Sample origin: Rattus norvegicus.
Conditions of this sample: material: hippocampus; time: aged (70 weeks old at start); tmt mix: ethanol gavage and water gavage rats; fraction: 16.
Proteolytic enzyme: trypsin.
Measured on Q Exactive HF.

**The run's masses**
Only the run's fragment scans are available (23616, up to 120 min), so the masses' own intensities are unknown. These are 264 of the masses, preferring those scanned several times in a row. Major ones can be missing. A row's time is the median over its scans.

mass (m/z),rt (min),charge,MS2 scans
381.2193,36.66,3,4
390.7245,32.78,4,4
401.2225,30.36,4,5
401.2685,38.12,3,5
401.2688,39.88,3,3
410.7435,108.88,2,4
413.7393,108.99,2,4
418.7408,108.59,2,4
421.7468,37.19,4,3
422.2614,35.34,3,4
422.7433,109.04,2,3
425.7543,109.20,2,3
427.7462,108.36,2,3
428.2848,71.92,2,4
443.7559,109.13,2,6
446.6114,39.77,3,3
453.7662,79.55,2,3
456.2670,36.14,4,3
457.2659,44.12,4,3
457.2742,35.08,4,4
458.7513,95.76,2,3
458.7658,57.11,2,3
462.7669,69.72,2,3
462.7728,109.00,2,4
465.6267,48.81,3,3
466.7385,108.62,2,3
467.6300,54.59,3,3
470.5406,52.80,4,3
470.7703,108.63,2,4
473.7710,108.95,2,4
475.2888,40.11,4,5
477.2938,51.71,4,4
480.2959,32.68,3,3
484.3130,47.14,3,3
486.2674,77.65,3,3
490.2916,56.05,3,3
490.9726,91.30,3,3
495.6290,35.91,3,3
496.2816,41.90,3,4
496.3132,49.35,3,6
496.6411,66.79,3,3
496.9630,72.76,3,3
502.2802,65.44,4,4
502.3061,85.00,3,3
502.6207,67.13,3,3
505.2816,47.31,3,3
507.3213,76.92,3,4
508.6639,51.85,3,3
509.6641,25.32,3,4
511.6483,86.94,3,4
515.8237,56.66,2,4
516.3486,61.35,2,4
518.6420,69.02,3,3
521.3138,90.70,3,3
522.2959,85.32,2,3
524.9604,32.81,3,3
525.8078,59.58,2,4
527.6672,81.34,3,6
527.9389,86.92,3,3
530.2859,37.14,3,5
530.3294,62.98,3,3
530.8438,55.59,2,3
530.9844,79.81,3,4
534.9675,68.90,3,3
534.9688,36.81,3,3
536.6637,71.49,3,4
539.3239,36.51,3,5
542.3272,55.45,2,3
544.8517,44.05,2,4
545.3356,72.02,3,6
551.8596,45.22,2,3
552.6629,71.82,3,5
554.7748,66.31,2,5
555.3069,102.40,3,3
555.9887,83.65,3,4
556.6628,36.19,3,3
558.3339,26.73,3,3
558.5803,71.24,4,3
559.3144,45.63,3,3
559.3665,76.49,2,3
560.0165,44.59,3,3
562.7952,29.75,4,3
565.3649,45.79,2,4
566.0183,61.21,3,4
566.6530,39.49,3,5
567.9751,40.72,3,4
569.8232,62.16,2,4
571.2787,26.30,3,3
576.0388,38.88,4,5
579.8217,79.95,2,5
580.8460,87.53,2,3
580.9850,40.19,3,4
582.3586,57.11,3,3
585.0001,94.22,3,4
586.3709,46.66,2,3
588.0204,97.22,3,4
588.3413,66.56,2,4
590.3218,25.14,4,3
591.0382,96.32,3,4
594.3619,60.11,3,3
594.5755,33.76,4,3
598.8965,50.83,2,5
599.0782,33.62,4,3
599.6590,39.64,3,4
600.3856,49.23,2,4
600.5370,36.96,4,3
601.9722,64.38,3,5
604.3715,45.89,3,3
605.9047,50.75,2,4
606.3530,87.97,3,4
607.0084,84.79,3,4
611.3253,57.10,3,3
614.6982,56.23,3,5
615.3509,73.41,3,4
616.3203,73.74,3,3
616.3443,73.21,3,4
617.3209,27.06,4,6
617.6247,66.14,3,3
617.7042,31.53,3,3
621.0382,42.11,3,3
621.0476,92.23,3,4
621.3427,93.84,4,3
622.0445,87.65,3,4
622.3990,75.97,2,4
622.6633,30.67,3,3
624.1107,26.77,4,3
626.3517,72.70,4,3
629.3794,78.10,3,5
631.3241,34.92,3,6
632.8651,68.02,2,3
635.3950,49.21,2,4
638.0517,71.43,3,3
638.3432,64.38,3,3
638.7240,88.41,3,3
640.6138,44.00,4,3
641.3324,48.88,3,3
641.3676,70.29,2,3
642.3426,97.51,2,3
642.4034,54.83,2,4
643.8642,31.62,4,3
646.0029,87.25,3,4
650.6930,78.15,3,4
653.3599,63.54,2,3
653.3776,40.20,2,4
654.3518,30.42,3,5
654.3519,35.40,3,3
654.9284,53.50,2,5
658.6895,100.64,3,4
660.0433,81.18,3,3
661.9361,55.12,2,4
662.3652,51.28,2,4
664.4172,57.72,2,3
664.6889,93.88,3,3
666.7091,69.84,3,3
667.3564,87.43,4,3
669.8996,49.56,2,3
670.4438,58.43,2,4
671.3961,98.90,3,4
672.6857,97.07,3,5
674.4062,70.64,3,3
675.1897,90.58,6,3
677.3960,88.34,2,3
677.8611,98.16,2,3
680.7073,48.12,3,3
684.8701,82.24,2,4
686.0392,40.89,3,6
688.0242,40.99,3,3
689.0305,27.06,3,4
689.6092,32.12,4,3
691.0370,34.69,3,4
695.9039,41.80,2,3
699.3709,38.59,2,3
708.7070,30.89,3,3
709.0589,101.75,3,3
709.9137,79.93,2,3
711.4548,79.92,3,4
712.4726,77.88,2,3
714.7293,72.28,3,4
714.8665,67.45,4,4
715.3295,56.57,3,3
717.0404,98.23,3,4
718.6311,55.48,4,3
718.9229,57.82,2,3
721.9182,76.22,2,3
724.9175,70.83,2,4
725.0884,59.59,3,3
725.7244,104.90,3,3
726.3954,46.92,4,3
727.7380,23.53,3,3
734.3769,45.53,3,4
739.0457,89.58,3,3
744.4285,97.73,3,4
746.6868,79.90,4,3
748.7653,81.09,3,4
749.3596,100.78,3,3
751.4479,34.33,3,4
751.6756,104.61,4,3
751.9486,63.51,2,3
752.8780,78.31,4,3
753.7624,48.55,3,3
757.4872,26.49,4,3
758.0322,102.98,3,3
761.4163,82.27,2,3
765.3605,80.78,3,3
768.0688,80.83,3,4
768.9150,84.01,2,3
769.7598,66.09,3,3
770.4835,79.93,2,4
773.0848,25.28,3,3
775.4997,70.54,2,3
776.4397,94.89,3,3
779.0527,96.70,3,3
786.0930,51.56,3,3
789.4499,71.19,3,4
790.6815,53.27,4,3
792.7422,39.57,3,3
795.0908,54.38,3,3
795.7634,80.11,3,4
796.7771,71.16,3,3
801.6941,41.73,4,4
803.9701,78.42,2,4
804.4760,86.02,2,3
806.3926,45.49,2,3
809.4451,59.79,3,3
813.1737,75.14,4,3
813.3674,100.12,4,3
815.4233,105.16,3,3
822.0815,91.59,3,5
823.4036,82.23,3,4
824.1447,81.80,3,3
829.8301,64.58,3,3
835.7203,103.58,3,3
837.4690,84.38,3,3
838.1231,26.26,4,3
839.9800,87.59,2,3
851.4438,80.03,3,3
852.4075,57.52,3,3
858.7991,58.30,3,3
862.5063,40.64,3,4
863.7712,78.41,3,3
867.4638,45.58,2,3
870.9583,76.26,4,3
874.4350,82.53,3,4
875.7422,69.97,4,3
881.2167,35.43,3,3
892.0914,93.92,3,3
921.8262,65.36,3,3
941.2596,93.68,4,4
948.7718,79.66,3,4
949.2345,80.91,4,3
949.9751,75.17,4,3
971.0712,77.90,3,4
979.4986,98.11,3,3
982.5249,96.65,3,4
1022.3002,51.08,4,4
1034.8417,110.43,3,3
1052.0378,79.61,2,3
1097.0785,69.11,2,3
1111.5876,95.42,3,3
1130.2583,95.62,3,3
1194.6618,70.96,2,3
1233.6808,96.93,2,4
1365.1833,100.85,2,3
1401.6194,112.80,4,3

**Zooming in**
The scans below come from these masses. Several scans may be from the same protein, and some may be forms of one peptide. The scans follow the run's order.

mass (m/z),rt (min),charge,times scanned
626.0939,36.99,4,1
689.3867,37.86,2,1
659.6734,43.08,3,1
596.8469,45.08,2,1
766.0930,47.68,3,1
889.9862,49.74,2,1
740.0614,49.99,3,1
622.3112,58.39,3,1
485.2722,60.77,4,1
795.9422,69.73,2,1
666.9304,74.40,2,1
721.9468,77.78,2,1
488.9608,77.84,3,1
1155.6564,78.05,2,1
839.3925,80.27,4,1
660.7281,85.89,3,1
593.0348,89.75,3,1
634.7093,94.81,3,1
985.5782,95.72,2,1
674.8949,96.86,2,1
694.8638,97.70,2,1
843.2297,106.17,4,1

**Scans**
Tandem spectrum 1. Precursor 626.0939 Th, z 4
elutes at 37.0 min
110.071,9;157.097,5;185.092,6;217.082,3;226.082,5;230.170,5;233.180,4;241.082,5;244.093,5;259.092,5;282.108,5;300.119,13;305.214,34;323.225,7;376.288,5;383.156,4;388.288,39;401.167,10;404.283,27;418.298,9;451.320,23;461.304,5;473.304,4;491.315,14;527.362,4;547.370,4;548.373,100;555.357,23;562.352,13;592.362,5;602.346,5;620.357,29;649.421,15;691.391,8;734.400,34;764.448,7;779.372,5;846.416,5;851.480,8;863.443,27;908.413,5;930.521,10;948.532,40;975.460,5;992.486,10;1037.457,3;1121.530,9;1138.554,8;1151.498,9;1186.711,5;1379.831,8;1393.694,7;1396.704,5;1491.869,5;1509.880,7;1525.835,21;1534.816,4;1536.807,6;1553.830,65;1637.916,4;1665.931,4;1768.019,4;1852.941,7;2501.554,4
Labelled peaks:
157.097 internal PS-CO
185.092 internal PS
217.082 internal SE
226.082 internal EN-H2O
241.082 internal EE-H2O
244.093 internal EN
259.092 internal EE
282.108 internal PSD-H2O
300.119 internal PSD
305.214 tag ion
376.288 a1
401.167 internal PSDT
404.283 b1
451.320 y1
473.304 b2-H2O
491.315 b2
548.373 y2
562.352 internal EK(+304.21)
592.362 a3
602.346 b3-H2O
620.357 b3
649.421 y3
691.391 internal EEK(+304.21)
734.400 b4
764.448 y4
846.416 b5-NH3
851.480 y5
863.443 b5
930.521 y6-H2O
948.532 y6
975.460 b6-NH3
992.486 b6
1121.530 b7
1491.869 y8-H2O
1509.880 y8
1525.835 a8
1536.807 b8-NH3
1553.830 b8
1852.941 b11
Shortlist: {"(+304.21)-VSENEEEK(+304.21)PSDTPK(+304.21)": "99%"}
Source protein: F-actin monooxygenase (Mical3, A0A8I6A4K7)

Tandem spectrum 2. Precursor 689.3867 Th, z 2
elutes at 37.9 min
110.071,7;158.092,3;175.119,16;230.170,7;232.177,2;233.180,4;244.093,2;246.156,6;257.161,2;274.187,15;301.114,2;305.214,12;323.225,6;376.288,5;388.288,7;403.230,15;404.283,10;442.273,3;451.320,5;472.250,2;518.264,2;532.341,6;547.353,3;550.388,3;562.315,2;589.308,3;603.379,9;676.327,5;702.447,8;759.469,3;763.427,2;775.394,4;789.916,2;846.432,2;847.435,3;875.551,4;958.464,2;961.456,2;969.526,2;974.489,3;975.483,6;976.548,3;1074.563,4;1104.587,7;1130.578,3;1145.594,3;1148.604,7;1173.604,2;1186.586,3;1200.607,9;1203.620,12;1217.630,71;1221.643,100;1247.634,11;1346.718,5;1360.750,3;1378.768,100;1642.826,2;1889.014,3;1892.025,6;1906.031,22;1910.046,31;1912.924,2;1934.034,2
Labelled peaks:
158.092 y1-NH3
175.119 y1
257.161 y2-NH3
274.187 y2
305.214 tag ion
376.288 a1
403.230 y3
404.283 b1
532.341 b2
603.379 b3
676.327 y6
702.447 b4
759.469 b5
775.394 y7
846.432 y8
974.489 y9
1104.587 b8
Shortlist: {"(+304.21)-VQAVGTDEVR": "99%"}
Source protein: BTB/POZ domain-containing protein 17 (Btbd17, A6HKJ0)

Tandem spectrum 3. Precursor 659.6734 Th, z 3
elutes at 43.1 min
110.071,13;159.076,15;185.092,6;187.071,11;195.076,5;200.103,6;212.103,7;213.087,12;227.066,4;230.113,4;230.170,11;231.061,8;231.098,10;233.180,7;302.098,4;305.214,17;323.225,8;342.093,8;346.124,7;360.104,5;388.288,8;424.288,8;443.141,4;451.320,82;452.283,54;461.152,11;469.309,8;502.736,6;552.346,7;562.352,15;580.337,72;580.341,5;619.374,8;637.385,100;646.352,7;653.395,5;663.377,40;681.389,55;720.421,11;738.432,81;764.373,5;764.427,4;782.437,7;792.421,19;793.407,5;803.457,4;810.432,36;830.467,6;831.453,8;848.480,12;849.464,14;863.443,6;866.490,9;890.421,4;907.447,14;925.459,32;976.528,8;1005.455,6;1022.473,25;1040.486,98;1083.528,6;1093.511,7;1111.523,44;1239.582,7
Labelled peaks:
159.076 internal TG
187.071 internal DA
200.103 internal AQ
212.103 internal QT-H2O
213.087 internal TE-H2O
230.113 internal QT
231.061 internal DD
231.098 internal TE
302.098 internal DDA
305.214 tag ion
342.093 internal EDD-H2O
346.124 internal TED
360.104 internal EDD
424.288 a1
451.320 y1
452.283 b1
461.152 internal TEDD
552.346 a2
562.352 y2-H2O
580.341 b2
619.374 y3-H2O
637.385 y3
653.395 a3
663.377 b3-H2O
681.389 b3
720.421 y4-H2O
738.432 y4
782.437 a4
792.421 b4-H2O
793.407 b4-NH3
810.432 b4
848.480 y5-H2O
849.464 y5-NH3
866.490 y5
907.447 b5-H2O
925.459 b5
1022.473 b6-H2O
1040.486 b6
1083.528 a7
1093.511 b7-H2O
1111.523 b7
1239.582 b8
Shortlist: {"(+304.21)-FQTEDDAQTGEK(+304.21)": "99%"}
Source protein: Scribble planar cell polarity protein (Scrib, A0ABK0LKA1)

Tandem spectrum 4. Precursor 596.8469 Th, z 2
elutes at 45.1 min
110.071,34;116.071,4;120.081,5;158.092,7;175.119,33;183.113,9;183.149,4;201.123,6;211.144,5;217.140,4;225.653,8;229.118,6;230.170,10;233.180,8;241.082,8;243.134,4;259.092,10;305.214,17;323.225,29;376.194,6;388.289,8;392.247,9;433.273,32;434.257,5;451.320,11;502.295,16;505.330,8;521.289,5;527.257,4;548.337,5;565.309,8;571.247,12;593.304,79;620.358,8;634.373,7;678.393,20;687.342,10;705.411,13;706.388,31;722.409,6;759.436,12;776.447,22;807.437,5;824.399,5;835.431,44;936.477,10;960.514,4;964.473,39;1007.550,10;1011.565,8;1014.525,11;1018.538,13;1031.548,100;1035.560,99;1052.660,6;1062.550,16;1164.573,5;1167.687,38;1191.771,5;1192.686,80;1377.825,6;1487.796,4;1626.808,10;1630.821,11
Labelled peaks:
158.092 y1-NH3
175.119 y1
305.214 tag ion
434.257 b1
521.289 b2
634.373 b3
705.411 b4
759.436 y7
776.447 b5
1192.686 p
Shortlist: {"(+304.21)-ESLAAIER": "90%"}
Source protein: Sodium channel protein type 1 subunit alpha (Scn1a, P04774)

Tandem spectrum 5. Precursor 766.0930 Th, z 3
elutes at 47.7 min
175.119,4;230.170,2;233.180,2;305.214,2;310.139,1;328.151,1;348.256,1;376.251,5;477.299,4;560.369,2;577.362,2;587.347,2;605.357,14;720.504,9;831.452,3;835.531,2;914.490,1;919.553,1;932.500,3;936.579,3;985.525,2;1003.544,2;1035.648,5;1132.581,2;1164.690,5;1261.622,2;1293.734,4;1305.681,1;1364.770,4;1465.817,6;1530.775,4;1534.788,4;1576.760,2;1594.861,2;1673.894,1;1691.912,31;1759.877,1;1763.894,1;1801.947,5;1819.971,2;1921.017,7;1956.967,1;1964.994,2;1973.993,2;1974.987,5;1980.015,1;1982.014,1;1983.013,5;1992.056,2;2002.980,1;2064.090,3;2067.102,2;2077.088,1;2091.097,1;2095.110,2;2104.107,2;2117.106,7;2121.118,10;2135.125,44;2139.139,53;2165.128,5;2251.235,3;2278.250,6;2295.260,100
Labelled peaks:
175.119 y1
305.214 tag ion
310.139 internal PET-H2O
328.151 internal PET
348.256 a1
376.251 b1
477.299 b2
577.362 a3
587.347 b3-H2O
605.357 b3
720.504 y3
831.452 b5
835.531 y4
914.490 b6-H2O
919.553 y5-NH3
932.500 b6
936.579 y5
985.525 b7-H2O
1003.544 b7
1035.648 y6
1132.581 b8
1164.690 y7
1261.622 b9
1293.734 y8
1364.770 y9
1465.817 y10
1576.760 b12
1594.861 y11
1673.894 y12-H2O
1691.912 y12
1801.947 y13-H2O
1819.971 y13
1921.017 y14
Shortlist: {"(+304.21)-ATQPETAEEVTDLK(+304.21)R": "99%"}
Source protein: Shootin-1 (Shtn1, A0MZ67)

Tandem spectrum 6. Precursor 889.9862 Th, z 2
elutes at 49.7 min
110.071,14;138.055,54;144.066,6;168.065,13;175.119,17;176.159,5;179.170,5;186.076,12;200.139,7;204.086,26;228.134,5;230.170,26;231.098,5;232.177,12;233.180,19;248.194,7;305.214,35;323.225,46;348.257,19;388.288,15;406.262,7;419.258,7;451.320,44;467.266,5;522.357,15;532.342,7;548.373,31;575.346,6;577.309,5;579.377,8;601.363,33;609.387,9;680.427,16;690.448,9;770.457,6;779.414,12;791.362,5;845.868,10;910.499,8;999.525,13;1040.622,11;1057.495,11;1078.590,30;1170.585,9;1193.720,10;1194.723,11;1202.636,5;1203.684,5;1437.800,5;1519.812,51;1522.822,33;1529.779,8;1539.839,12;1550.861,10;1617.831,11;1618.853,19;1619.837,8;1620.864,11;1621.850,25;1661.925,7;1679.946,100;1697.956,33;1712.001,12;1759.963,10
Labelled peaks:
305.214 tag ion
406.262 b1
451.320 y1
522.357 y2
609.387 y3
1057.495 b6
1170.585 b7
Shortlist: {"(+304.21)-TYTEEELSAK(+304.21)": "90%"}
Source protein: F-actin monooxygenase (Mical3, A0A8I6A4K7)

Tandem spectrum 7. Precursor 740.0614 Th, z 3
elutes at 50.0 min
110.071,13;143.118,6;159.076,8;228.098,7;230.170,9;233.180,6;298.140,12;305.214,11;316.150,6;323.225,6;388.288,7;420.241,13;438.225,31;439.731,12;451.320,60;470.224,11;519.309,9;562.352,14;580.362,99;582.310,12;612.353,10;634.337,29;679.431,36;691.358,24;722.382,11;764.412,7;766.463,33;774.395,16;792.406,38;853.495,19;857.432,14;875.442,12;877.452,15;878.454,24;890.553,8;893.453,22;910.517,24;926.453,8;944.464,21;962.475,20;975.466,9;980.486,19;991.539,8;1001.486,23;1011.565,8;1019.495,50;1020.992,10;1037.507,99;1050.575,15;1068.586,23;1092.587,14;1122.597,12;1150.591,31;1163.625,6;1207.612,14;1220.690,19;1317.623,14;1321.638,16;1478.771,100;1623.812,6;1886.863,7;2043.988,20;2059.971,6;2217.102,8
Labelled peaks:
159.076 internal GT
298.140 internal SVE-H2O
305.214 tag ion
316.150 internal SVE
420.241 b1
451.320 y1
519.309 b2
562.352 y2-H2O
580.362 y2
634.337 b3
679.431 y3
691.358 b4
764.412 y13^2
766.463 y4
774.395 b5-H2O
792.406 b5
853.495 y5
875.442 b6-H2O
893.453 b6
910.517 y6
962.475 b7-H2O
980.486 b7
1011.565 y7
1019.495 b8-H2O
1037.507 b8
1050.575 y8-H2O
1068.586 y8
1122.597 a9
1150.591 b9
1207.612 b10
1220.690 y10-H2O
Shortlist: {"(+304.21)-DVN(+0.98)GTTSGIGTGSSVEK(+304.21)": "99%"}
Source protein: Sodium channel protein type 1 subunit alpha (Scn1a, P04774)

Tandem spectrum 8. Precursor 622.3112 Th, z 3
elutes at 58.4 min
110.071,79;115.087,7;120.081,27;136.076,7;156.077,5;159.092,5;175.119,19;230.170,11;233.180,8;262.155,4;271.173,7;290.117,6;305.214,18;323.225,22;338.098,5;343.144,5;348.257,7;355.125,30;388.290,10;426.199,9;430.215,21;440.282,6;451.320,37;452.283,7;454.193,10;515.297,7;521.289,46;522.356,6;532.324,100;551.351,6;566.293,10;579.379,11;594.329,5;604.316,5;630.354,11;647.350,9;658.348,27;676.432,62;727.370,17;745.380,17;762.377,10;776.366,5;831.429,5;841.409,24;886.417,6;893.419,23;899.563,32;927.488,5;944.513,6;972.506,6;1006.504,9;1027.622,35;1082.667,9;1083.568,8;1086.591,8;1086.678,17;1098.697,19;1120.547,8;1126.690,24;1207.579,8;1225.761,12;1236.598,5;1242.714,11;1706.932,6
Labelled peaks:
110.071 immonium H
120.081 immonium F
175.119 y1
271.173 y2-NH3
305.214 tag ion
430.215 b5^2
515.297 y4-NH3
521.289 b2
532.324 y4
630.354 a3
647.350 y5
658.348 b3
727.370 b4-H2O
745.380 b4
762.377 y6
841.409 b5-H2O
893.419 y7
944.513 a6
972.506 b6
1006.504 y8
1120.547 y9
1207.579 y10
Shortlist: {"(+304.21)-TN(+0.98)HSNIMDDPFIR": "98%"}
Source protein: COP9 signalosome complex subunit 2 (Cops2, P61203)

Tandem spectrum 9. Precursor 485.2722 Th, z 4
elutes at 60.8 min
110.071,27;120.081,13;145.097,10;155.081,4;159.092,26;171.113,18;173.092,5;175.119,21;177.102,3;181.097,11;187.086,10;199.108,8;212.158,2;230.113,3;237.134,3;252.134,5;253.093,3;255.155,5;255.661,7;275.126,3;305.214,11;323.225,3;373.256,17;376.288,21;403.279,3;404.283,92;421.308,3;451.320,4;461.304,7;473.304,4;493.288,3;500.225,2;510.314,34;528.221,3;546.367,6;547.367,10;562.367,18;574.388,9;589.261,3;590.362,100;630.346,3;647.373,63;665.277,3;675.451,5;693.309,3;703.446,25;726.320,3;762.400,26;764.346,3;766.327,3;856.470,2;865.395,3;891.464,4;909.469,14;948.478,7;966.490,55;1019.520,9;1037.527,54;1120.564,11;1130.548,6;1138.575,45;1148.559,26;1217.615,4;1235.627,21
Labelled peaks:
110.071 immonium H
120.081 immonium F
145.097 internal TA-CO
155.081 internal TA-H2O
159.092 immonium W
171.113 internal PT-CO
173.092 internal TA
175.119 y1
181.097 internal PT-H2O
199.108 internal PT
230.113 internal TAG
237.134 internal HV
253.093 internal DH
255.661 y4^2
275.126 internal HH
305.214 tag ion
373.256 y3
376.288 a1
404.283 b1
493.288 y4-NH3
510.314 y4
562.367 a2
589.261 internal PTAGFD
590.362 b2
630.346 y5-NH3
647.373 y5
675.451 a3
703.446 b3
762.400 y6
891.464 y7-H2O
909.469 y7
948.478 y8-H2O
966.490 y8
1019.520 y9-H2O
1037.527 y9
1120.564 y10-H2O
1138.575 y10
1217.615 y11-H2O
1235.627 y11
Shortlist: {"(+304.21)-VWLPTAGFDHHVVR": "99%"}
Source protein: Phosphatidylinositol 4-kinase beta (Pi4kb, O08561)

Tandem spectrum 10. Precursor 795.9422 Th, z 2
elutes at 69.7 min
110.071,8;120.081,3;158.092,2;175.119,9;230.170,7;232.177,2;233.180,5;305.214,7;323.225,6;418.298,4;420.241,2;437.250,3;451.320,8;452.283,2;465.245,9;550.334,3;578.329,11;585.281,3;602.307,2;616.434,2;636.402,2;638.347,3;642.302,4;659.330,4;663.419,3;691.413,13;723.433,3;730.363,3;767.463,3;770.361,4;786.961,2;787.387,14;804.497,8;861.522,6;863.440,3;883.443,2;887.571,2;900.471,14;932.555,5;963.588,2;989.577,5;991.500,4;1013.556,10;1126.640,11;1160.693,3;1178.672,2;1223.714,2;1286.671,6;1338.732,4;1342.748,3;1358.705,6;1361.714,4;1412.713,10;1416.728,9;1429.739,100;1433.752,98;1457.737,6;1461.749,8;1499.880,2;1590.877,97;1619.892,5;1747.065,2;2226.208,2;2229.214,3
Labelled peaks:
158.092 y1-NH3
175.119 y1
305.214 tag ion
437.250 a1
465.245 b1
550.334 a2
578.329 b2
585.281 y5-NH3
602.307 y5
642.302 y6-NH3
659.330 y6
663.419 a3
691.413 b3
730.363 y7
770.361 y8-NH3
787.387 y8
804.497 b4
861.522 b5
883.443 y9-NH3
900.471 y9
932.555 b6
989.577 b7
1013.556 y10
1126.640 y11
1590.877 p
Shortlist: {"(+304.21)-C(+57.02)LIIGAGPC(+57.02)GLR": "99%"}
Source protein: F-actin monooxygenase (Mical3, A0A8I6A4K7)

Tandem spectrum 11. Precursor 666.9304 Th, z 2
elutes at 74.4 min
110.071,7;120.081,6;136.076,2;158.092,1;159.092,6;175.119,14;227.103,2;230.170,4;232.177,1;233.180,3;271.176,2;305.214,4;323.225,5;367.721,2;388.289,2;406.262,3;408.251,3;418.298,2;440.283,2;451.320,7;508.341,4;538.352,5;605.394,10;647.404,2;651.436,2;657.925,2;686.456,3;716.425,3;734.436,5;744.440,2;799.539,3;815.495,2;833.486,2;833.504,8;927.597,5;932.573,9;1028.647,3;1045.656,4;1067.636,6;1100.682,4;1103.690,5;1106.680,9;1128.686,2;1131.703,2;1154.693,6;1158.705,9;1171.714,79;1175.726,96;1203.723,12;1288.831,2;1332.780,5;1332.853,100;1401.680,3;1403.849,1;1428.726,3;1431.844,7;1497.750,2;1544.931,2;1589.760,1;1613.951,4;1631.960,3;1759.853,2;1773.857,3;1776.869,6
Labelled peaks:
158.092 y1-NH3
175.119 y1
271.176 y2-NH3
305.214 tag ion
406.262 b1
647.404 b3
657.925 p-H2O^2
686.456 y6
716.425 b4-H2O
734.436 b4
799.539 y7
815.495 b5-H2O
833.504 b5
927.597 y8
932.573 b6
1045.656 b7
1332.853 p
Shortlist: {"(+304.21)-TQLSVVLLR": "90%"}
Source protein: Intercellular adhesion molecule 1 (Icam1, Q00238)

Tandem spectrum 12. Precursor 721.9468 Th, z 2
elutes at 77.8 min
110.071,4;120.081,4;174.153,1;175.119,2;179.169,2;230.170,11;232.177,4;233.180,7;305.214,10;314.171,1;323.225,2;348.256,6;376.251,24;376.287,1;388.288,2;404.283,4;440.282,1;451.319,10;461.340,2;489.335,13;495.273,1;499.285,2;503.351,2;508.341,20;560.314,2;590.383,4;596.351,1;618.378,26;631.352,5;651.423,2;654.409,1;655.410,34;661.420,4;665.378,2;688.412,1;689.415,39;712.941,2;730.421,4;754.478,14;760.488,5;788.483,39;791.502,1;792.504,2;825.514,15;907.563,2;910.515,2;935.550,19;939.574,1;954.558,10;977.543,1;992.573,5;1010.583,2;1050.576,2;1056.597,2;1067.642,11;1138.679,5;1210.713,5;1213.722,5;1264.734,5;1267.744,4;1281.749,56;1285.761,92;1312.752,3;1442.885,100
Labelled peaks:
120.081 immonium F
305.214 tag ion
314.171 internal LEA
348.256 a1
376.251 b1
451.319 y1
461.340 a2
489.335 b2
508.341 y2
590.383 a3
618.378 b3
655.410 y3
661.420 a4
689.415 b4
712.941 p-H2O^2
754.478 y4
760.488 a5
788.483 b5
825.514 y5
935.550 b6
954.558 y6
992.573 b7
1067.642 y7
1442.885 p
Shortlist: {"(+304.21)-ALEAVFGK(+304.21)": "99%"}
Source protein: RNA-binding motif protein, X chromosome (Rbmx, Q4V898) (or a close relative)

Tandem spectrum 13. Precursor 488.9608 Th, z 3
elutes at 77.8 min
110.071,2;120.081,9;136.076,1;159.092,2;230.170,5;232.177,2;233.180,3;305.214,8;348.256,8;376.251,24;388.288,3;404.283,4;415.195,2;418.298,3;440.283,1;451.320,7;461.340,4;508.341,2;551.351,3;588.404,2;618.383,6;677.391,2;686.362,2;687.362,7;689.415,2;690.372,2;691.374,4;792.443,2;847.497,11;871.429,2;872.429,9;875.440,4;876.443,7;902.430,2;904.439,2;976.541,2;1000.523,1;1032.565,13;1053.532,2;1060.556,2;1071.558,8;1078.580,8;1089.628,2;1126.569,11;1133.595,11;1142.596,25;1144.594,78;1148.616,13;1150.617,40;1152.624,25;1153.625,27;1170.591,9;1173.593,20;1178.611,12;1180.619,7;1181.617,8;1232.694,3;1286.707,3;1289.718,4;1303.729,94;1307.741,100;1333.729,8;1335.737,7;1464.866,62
Labelled peaks: none
Shortlist: unknown

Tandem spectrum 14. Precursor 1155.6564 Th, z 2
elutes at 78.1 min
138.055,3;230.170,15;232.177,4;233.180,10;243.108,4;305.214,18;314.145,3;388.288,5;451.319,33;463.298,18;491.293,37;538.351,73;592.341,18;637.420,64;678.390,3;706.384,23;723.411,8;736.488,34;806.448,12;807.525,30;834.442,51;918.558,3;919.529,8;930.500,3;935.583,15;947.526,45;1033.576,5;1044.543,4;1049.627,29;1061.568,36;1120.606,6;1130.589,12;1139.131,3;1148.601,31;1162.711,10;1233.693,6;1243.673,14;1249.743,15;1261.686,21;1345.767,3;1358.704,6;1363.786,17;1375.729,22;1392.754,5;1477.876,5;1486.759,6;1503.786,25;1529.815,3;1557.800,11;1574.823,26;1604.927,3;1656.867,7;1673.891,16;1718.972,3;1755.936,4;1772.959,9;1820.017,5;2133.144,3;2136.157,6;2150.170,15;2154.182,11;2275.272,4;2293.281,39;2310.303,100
Labelled peaks:
243.108 internal NQ
305.214 tag ion
314.145 internal NQA
451.319 y1
463.298 a1
491.293 b1
538.351 y2
592.341 b2
637.420 y3
678.390 a3
706.384 b3
736.488 y4
806.448 a4
807.525 y5
834.442 b4
918.558 y6-NH3
919.529 a5
930.500 b5-NH3
935.583 y6
947.526 b5
1033.576 a6
1044.543 b6-NH3
1049.627 y7
1061.568 b6
1120.606 a7
1130.589 b7-H2O
1148.601 b7
1162.711 y8
1233.693 a8
1243.673 b8-H2O
1249.743 y9
1261.686 b8
1345.767 y10-H2O
1358.704 b9-NH3
1363.786 y10
1375.729 b9
1486.759 b10-NH3
1503.786 b10
1557.800 b11-NH3
1574.823 b11
1604.927 y12
1656.867 b12-NH3
1673.891 b12
1718.972 y13
1755.936 b13-NH3
1772.959 b13
1820.017 y14
2310.303 p
Shortlist: {"(+304.21)-WTNQLNSLNQAVVSK(+304.21)": "99%"}
Source protein: COP9 signalosome complex subunit 2 (Cops2, P61203)

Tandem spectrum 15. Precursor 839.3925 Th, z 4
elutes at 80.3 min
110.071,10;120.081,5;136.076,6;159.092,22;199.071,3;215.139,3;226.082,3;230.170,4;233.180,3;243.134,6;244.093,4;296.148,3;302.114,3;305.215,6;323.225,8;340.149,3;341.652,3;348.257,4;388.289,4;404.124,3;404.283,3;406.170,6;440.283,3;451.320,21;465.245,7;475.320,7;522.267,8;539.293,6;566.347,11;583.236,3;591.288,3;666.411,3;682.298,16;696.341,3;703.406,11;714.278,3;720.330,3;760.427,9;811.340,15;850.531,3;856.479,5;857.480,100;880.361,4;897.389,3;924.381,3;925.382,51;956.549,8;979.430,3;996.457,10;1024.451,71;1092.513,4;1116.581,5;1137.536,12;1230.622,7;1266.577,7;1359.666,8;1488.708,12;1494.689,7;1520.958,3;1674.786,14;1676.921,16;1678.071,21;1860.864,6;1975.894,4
Labelled peaks:
110.071 immonium H
159.092 immonium W
215.139 internal IE-CO
226.082 internal EN-H2O
243.134 internal IE
244.093 internal EN
302.114 internal DW
305.215 tag ion
404.124 internal C(+57.02)EN
451.320 y1
465.245 b1
522.267 b2
566.347 y2
682.298 b3
703.406 y3
760.427 y4
811.340 b4
857.480 y5
897.389 a5
925.382 b5
956.549 y6
996.457 a6
1024.451 b6
1116.581 y7
1137.536 b7
1230.622 y8
1266.577 b8
1359.666 y9
1488.708 y10
1494.689 b10
1674.786 y11
1860.864 y12
1975.894 y13
Shortlist: {"(+304.21)-C(+57.02)GC(+57.02)ENVIELDWWEENC(+57.02)VPGHDK(+304.21)": "99%"}
Source protein: N-acyl-phosphatidylethanolamine-hydrolyzing phospholipase D (Napepld, Q769K2)

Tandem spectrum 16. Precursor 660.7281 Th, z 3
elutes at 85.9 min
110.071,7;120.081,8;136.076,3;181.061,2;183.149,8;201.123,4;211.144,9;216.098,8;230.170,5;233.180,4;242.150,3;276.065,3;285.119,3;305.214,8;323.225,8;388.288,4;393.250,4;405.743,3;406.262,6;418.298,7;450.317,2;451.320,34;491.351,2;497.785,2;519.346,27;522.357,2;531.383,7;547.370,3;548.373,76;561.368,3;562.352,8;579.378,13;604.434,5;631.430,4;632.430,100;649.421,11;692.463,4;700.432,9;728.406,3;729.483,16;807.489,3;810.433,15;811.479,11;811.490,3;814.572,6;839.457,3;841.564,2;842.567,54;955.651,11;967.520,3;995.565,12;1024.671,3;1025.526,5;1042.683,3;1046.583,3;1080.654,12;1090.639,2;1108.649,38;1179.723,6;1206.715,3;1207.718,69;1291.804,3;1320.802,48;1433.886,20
Labelled peaks:
183.149 internal IP-CO
201.123 internal IS
211.144 internal IP
305.214 tag ion
406.262 b1
451.320 y1
491.351 a2
519.346 b2
548.373 y2
604.434 a3
632.430 b3
649.421 y3
729.483 b4
814.572 a5
842.567 b5
955.651 b6
1024.671 b7-H2O
1025.526 y6
1042.683 b7
Shortlist: {"(+304.21)-TIIPLISQ(+0.98)C(+57.02)TPK(+304.21)": "95%"}
Source protein: Malate dehydrogenase, mitochondrial (Mdh2, P04636)

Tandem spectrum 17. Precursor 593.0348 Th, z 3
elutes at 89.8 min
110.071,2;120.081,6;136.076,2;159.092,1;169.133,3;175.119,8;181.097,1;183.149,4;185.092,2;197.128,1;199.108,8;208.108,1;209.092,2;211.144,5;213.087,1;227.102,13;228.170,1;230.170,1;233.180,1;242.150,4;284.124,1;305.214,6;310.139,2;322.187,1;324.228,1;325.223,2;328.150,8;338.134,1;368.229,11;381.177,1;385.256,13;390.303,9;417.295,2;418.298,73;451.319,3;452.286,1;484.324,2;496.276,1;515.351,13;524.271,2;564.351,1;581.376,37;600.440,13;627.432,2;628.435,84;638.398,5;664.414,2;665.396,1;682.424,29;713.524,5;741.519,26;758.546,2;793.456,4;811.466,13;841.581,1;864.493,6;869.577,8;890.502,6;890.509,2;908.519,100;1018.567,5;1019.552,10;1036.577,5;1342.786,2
Labelled peaks:
169.133 internal PV-CO
175.119 y1
181.097 internal TP-H2O
183.149 internal PL-CO
197.128 internal PV
199.108 internal TP
209.092 internal PE-H2O
211.144 internal PL
227.102 internal PE
242.150 internal LQ
305.214 tag ion
310.139 internal PET-H2O
324.228 internal PLL
328.150 internal PET
368.229 y3-NH3
385.256 y3
390.303 a1
418.298 b1
452.286 internal PLLQ
484.324 y4
515.351 b2
524.271 internal PETPV
564.351 y5-NH3
581.376 y5
600.440 a3
628.435 b3
664.414 y6-H2O
665.396 y6-NH3
682.424 y6
713.524 a4
741.519 b4
793.456 y7-H2O
811.466 y7
841.581 a5
869.577 b5
890.509 y8-H2O
908.519 y8
1018.567 y9-H2O
1019.552 y9-NH3
1036.577 y9
Shortlist: {"(+304.21)-LPLLQPETPVPLR": "99%"}
Source protein: Scribble planar cell polarity protein (Scrib, A0ABK0LKA1)

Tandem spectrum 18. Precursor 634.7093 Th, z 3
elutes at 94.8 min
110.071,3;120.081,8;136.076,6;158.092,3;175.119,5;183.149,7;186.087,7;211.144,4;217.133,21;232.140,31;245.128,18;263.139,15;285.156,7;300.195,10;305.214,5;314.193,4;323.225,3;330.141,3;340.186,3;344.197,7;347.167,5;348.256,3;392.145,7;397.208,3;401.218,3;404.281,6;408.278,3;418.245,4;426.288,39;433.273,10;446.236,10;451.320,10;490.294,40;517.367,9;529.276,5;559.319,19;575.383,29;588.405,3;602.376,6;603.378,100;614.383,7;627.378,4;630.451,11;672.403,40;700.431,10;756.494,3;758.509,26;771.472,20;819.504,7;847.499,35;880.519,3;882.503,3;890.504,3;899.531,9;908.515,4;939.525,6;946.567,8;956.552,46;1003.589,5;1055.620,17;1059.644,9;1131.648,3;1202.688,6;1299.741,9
Labelled peaks:
120.081 immonium F
158.092 y1-NH3
175.119 y1
183.149 internal IP-CO
186.087 internal GQ
211.144 internal IP
217.133 internal PF-CO
232.140 y2
245.128 internal PF
285.156 internal VGQ
305.214 tag ion
330.141 y3-NH3
344.197 internal PFV
347.167 y3
401.218 internal PFVG
433.273 b1
446.236 y4
490.294 b2
529.276 internal PFVGQ
559.319 y5
575.383 a3
603.378 b3
672.403 y6
700.431 b4
771.472 y7
819.504 a5
847.499 b5
882.503 y8-NH3
899.531 y8
939.525 y9-NH3
946.567 b6
956.552 y9
1003.589 b7
1055.620 y10
1131.648 b8
1202.688 y11
1299.741 y12
Shortlist: {"(+304.21)-QGIPFVGQVLLVDGR": "99%"}
Source protein: Alpha-2-macroglobulin (A2m, P06238)

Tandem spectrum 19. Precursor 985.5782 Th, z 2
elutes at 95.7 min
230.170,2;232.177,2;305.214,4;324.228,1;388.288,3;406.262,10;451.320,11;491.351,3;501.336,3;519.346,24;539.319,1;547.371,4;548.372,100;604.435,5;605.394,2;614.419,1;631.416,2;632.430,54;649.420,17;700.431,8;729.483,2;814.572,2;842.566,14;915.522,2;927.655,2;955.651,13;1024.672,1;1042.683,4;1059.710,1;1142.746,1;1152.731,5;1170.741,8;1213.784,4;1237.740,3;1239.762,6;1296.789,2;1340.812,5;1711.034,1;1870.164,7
Against scan 16, this peptide measures about 10.02 Da lighter. Shared peaks include that scan's b3, b4, b5, b6, b7, y1, y2 and y3.
Labelled peaks:
305.214 tag ion
324.228 internal IIP
406.262 b1
451.320 y1
491.351 a2
501.336 b2-H2O
519.346 b2
539.319 internal PLISQ
548.372 y2
604.435 a3
614.419 b3-H2O
631.416 y3-H2O
632.430 b3
649.420 y3
729.483 b4
814.572 a5
842.566 b5
927.655 a6
955.651 b6
1024.672 b7-H2O
1042.683 b7
1142.746 a8
1152.731 b8-H2O
1170.741 b8
Shortlist: {"(+304.21)-TIIPLISQC(+47.98)TPK(+304.21)": "90%"}
Source protein: Malate dehydrogenase, mitochondrial (Mdh2, P04636)

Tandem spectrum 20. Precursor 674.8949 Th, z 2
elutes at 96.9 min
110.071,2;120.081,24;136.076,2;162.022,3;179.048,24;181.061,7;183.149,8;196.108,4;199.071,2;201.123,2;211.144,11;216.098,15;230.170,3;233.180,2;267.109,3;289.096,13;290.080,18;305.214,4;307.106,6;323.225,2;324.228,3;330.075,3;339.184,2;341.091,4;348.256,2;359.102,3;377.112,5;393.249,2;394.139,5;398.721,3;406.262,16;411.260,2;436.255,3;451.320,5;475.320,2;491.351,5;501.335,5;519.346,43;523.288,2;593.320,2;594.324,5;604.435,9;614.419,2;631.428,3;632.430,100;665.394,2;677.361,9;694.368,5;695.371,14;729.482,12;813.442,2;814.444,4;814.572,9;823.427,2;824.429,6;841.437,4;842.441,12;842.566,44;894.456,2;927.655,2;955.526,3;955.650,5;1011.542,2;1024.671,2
Relative to scan 19, the neutral mass is about 621.37 Da lighter. The peaks in common include scan 19's b1, b2, b3, b4, b5 and b6.
Labelled peaks:
179.048 y1
183.149 internal IP-CO
201.123 internal IS
211.144 internal IP
216.098 internal SQ
289.096 y2-H2O
290.080 y2-NH3
305.214 tag ion
307.106 y2
324.228 internal IIP
377.112 y3-NH3
394.139 y3
406.262 b1
411.260 internal PLIS
491.351 a2
501.335 b2-H2O
519.346 b2
604.435 a3
614.419 b3-H2O
632.430 b3
729.482 b4
814.572 a5
842.566 b5
927.655 a6
955.650 b6
1024.671 b7-H2O
Shortlist: {"(+304.21)-TIIPLISQC(+57.02)": "99%"}
Source protein: Malate dehydrogenase, mitochondrial (Mdh2, P04636)

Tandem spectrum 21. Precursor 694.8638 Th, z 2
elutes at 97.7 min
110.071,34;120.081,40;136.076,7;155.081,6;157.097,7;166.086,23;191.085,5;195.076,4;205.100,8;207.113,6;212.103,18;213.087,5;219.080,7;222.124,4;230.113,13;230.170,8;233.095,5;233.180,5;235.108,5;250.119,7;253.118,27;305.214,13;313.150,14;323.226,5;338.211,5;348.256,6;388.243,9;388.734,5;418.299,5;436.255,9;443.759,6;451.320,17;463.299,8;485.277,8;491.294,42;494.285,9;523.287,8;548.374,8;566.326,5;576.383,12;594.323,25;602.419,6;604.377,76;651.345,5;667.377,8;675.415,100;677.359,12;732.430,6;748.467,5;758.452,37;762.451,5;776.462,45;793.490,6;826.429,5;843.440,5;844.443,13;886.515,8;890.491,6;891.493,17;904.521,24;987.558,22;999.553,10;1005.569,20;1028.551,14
Labelled peaks:
120.081 immonium F
166.086 y1
191.085 internal MS-CO
205.100 internal TM-CO
212.103 internal TQ-H2O
219.080 internal MS
230.113 internal TQ
233.095 internal TM
235.108 y2-H2O
253.118 y2
305.214 tag ion
463.299 a1
491.294 b1
576.383 a2
604.377 b2
675.415 b3
748.467 a4
758.452 b4-H2O
776.462 b4
886.515 b5-H2O
904.521 b5
987.558 b6-H2O
1005.569 b6
Shortlist: {"(+304.21)-WLATQTMSF": "99%"}
Source protein: Phosphatidylinositol-specific phospholipase C, X domain containing 3 (Plcxd3, D4A1H2)

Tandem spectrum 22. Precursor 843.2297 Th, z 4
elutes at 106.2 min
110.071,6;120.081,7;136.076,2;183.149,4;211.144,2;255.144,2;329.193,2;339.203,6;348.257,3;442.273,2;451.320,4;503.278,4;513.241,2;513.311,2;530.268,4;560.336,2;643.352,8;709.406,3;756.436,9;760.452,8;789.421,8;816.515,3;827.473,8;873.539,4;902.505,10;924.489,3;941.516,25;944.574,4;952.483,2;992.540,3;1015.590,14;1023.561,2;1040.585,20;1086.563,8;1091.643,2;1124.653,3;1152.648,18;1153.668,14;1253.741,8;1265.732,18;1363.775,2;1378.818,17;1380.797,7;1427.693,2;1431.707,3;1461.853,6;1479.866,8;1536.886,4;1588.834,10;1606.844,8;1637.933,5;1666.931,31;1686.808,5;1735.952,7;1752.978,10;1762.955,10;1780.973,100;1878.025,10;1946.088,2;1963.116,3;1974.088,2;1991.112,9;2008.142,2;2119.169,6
Labelled peaks:
110.071 immonium H
120.081 immonium F
183.149 internal PL-CO
211.144 internal PL
255.144 y2-NH3
329.193 y3
339.203 internal PLQ
442.273 b1
513.241 y5-NH3
513.311 b2
530.268 y5
643.352 y6
756.436 y7
789.421 b4
827.473 y8
902.505 b5
924.489 y9-NH3
941.516 y9
1015.590 b6
1023.561 y10-NH3
1040.585 y10
1124.653 a7
1152.648 b7
1153.668 y11
1265.732 b8
1363.775 y13-NH3
1378.818 b9
1380.797 y13
1461.853 b10-H2O
1479.866 b10
1536.886 b11
1762.955 b13-NH3
1974.088 y19-H2O
Shortlist: {"(+304.21)-HAFEIIHLLTGENPLQVLVNAIINSGPR": "99%"}
Source protein: Small ribosomal subunit protein uS7 (Rps5, P24050)

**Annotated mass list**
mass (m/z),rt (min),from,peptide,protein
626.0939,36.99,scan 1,(+304.21)-VSENEEEK(+304.21)PSDTPK(+304.21),Mical3
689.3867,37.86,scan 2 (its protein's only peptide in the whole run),(+304.21)-VQAVGTDEVR,Btbd17 (rests on one peptide)
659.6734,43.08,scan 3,(+304.21)-FQTEDDAQTGEK(+304.21),Scrib
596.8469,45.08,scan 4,(+304.21)-ESLAAIER,Scn1a
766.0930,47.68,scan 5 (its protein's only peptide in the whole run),(+304.21)-ATQPETAEEVTDLK(+304.21)R,Shtn1 (rests on one peptide)
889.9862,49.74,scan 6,(+304.21)-TYTEEELSAK(+304.21),Mical3
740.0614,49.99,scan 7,(+304.21)-DVN(+0.98)GTTSGIGTGSSVEK(+304.21),Scn1a
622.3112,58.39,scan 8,(+304.21)-TN(+0.98)HSNIMDDPFIR,Cops2
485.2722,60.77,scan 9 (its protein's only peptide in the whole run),(+304.21)-VWLPTAGFDHHVVR,Pi4kb (rests on one peptide)
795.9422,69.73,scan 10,(+304.21)-C(+57.02)LIIGAGPC(+57.02)GLR,Mical3
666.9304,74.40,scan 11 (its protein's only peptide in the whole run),(+304.21)-TQLSVVLLR,Icam1 (rests on one peptide)
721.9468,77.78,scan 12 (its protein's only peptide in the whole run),(+304.21)-ALEAVFGK(+304.21),Rbmx (or a close relative) (rests on one peptide)
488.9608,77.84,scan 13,no label,-
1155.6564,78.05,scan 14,(+304.21)-WTNQLNSLNQAVVSK(+304.21),Cops2
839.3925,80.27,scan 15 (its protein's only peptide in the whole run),(+304.21)-C(+57.02)GC(+57.02)ENVIELDWWEENC(+57.02)VPGHDK(+304.21),Napepld (rests on one peptide)
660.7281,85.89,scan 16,(+304.21)-TIIPLISQ(+0.98)C(+57.02)TPK(+304.21),Mdh2
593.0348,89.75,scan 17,(+304.21)-LPLLQPETPVPLR,Scrib
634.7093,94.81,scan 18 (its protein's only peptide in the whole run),(+304.21)-QGIPFVGQVLLVDGR,A2m (rests on one peptide)
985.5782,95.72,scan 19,(+304.21)-TIIPLISQC(+47.98)TPK(+304.21),Mdh2
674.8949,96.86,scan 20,(+304.21)-TIIPLISQC(+57.02),Mdh2
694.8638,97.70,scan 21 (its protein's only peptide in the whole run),(+304.21)-WLATQTMSF,Plcxd3 (rests on one peptide)
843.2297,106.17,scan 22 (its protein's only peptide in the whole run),(+304.21)-HAFEIIHLLTGENPLQVLVNAIINSGPR,Rps5 (rests on one peptide)

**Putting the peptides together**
- Scans 1, 6 and 10: 3 peptides of F-actin monooxygenase (Mical3, A0A8I6A4K7). These scans cover residues 89-100, 1331-1344 and 2016-2025 of its 2200 residues.
- Scans 3 and 17: 2 peptides of Scribble planar cell polarity protein (Scrib, A0ABK0LKA1). These scans cover residues 398-409 and 830-842 of its 1663 residues.
- Scans 4 and 7: 2 peptides of Sodium channel protein type 1 subunit alpha (Scn1a, P04774). These scans cover residues 20-27 and 1078-1094 of its 2009 residues.
- Scans 8 and 14: 2 peptides of COP9 signalosome complex subunit 2 (Cops2, P61203). These scans cover residues 332-344 and 427-441 of its 443 residues.
- Scans 16, 19 and 20: 2 peptides of Malate dehydrogenase, mitochondrial (Mdh2, P04636). These scans cover residues 204-215 of its 338 residues.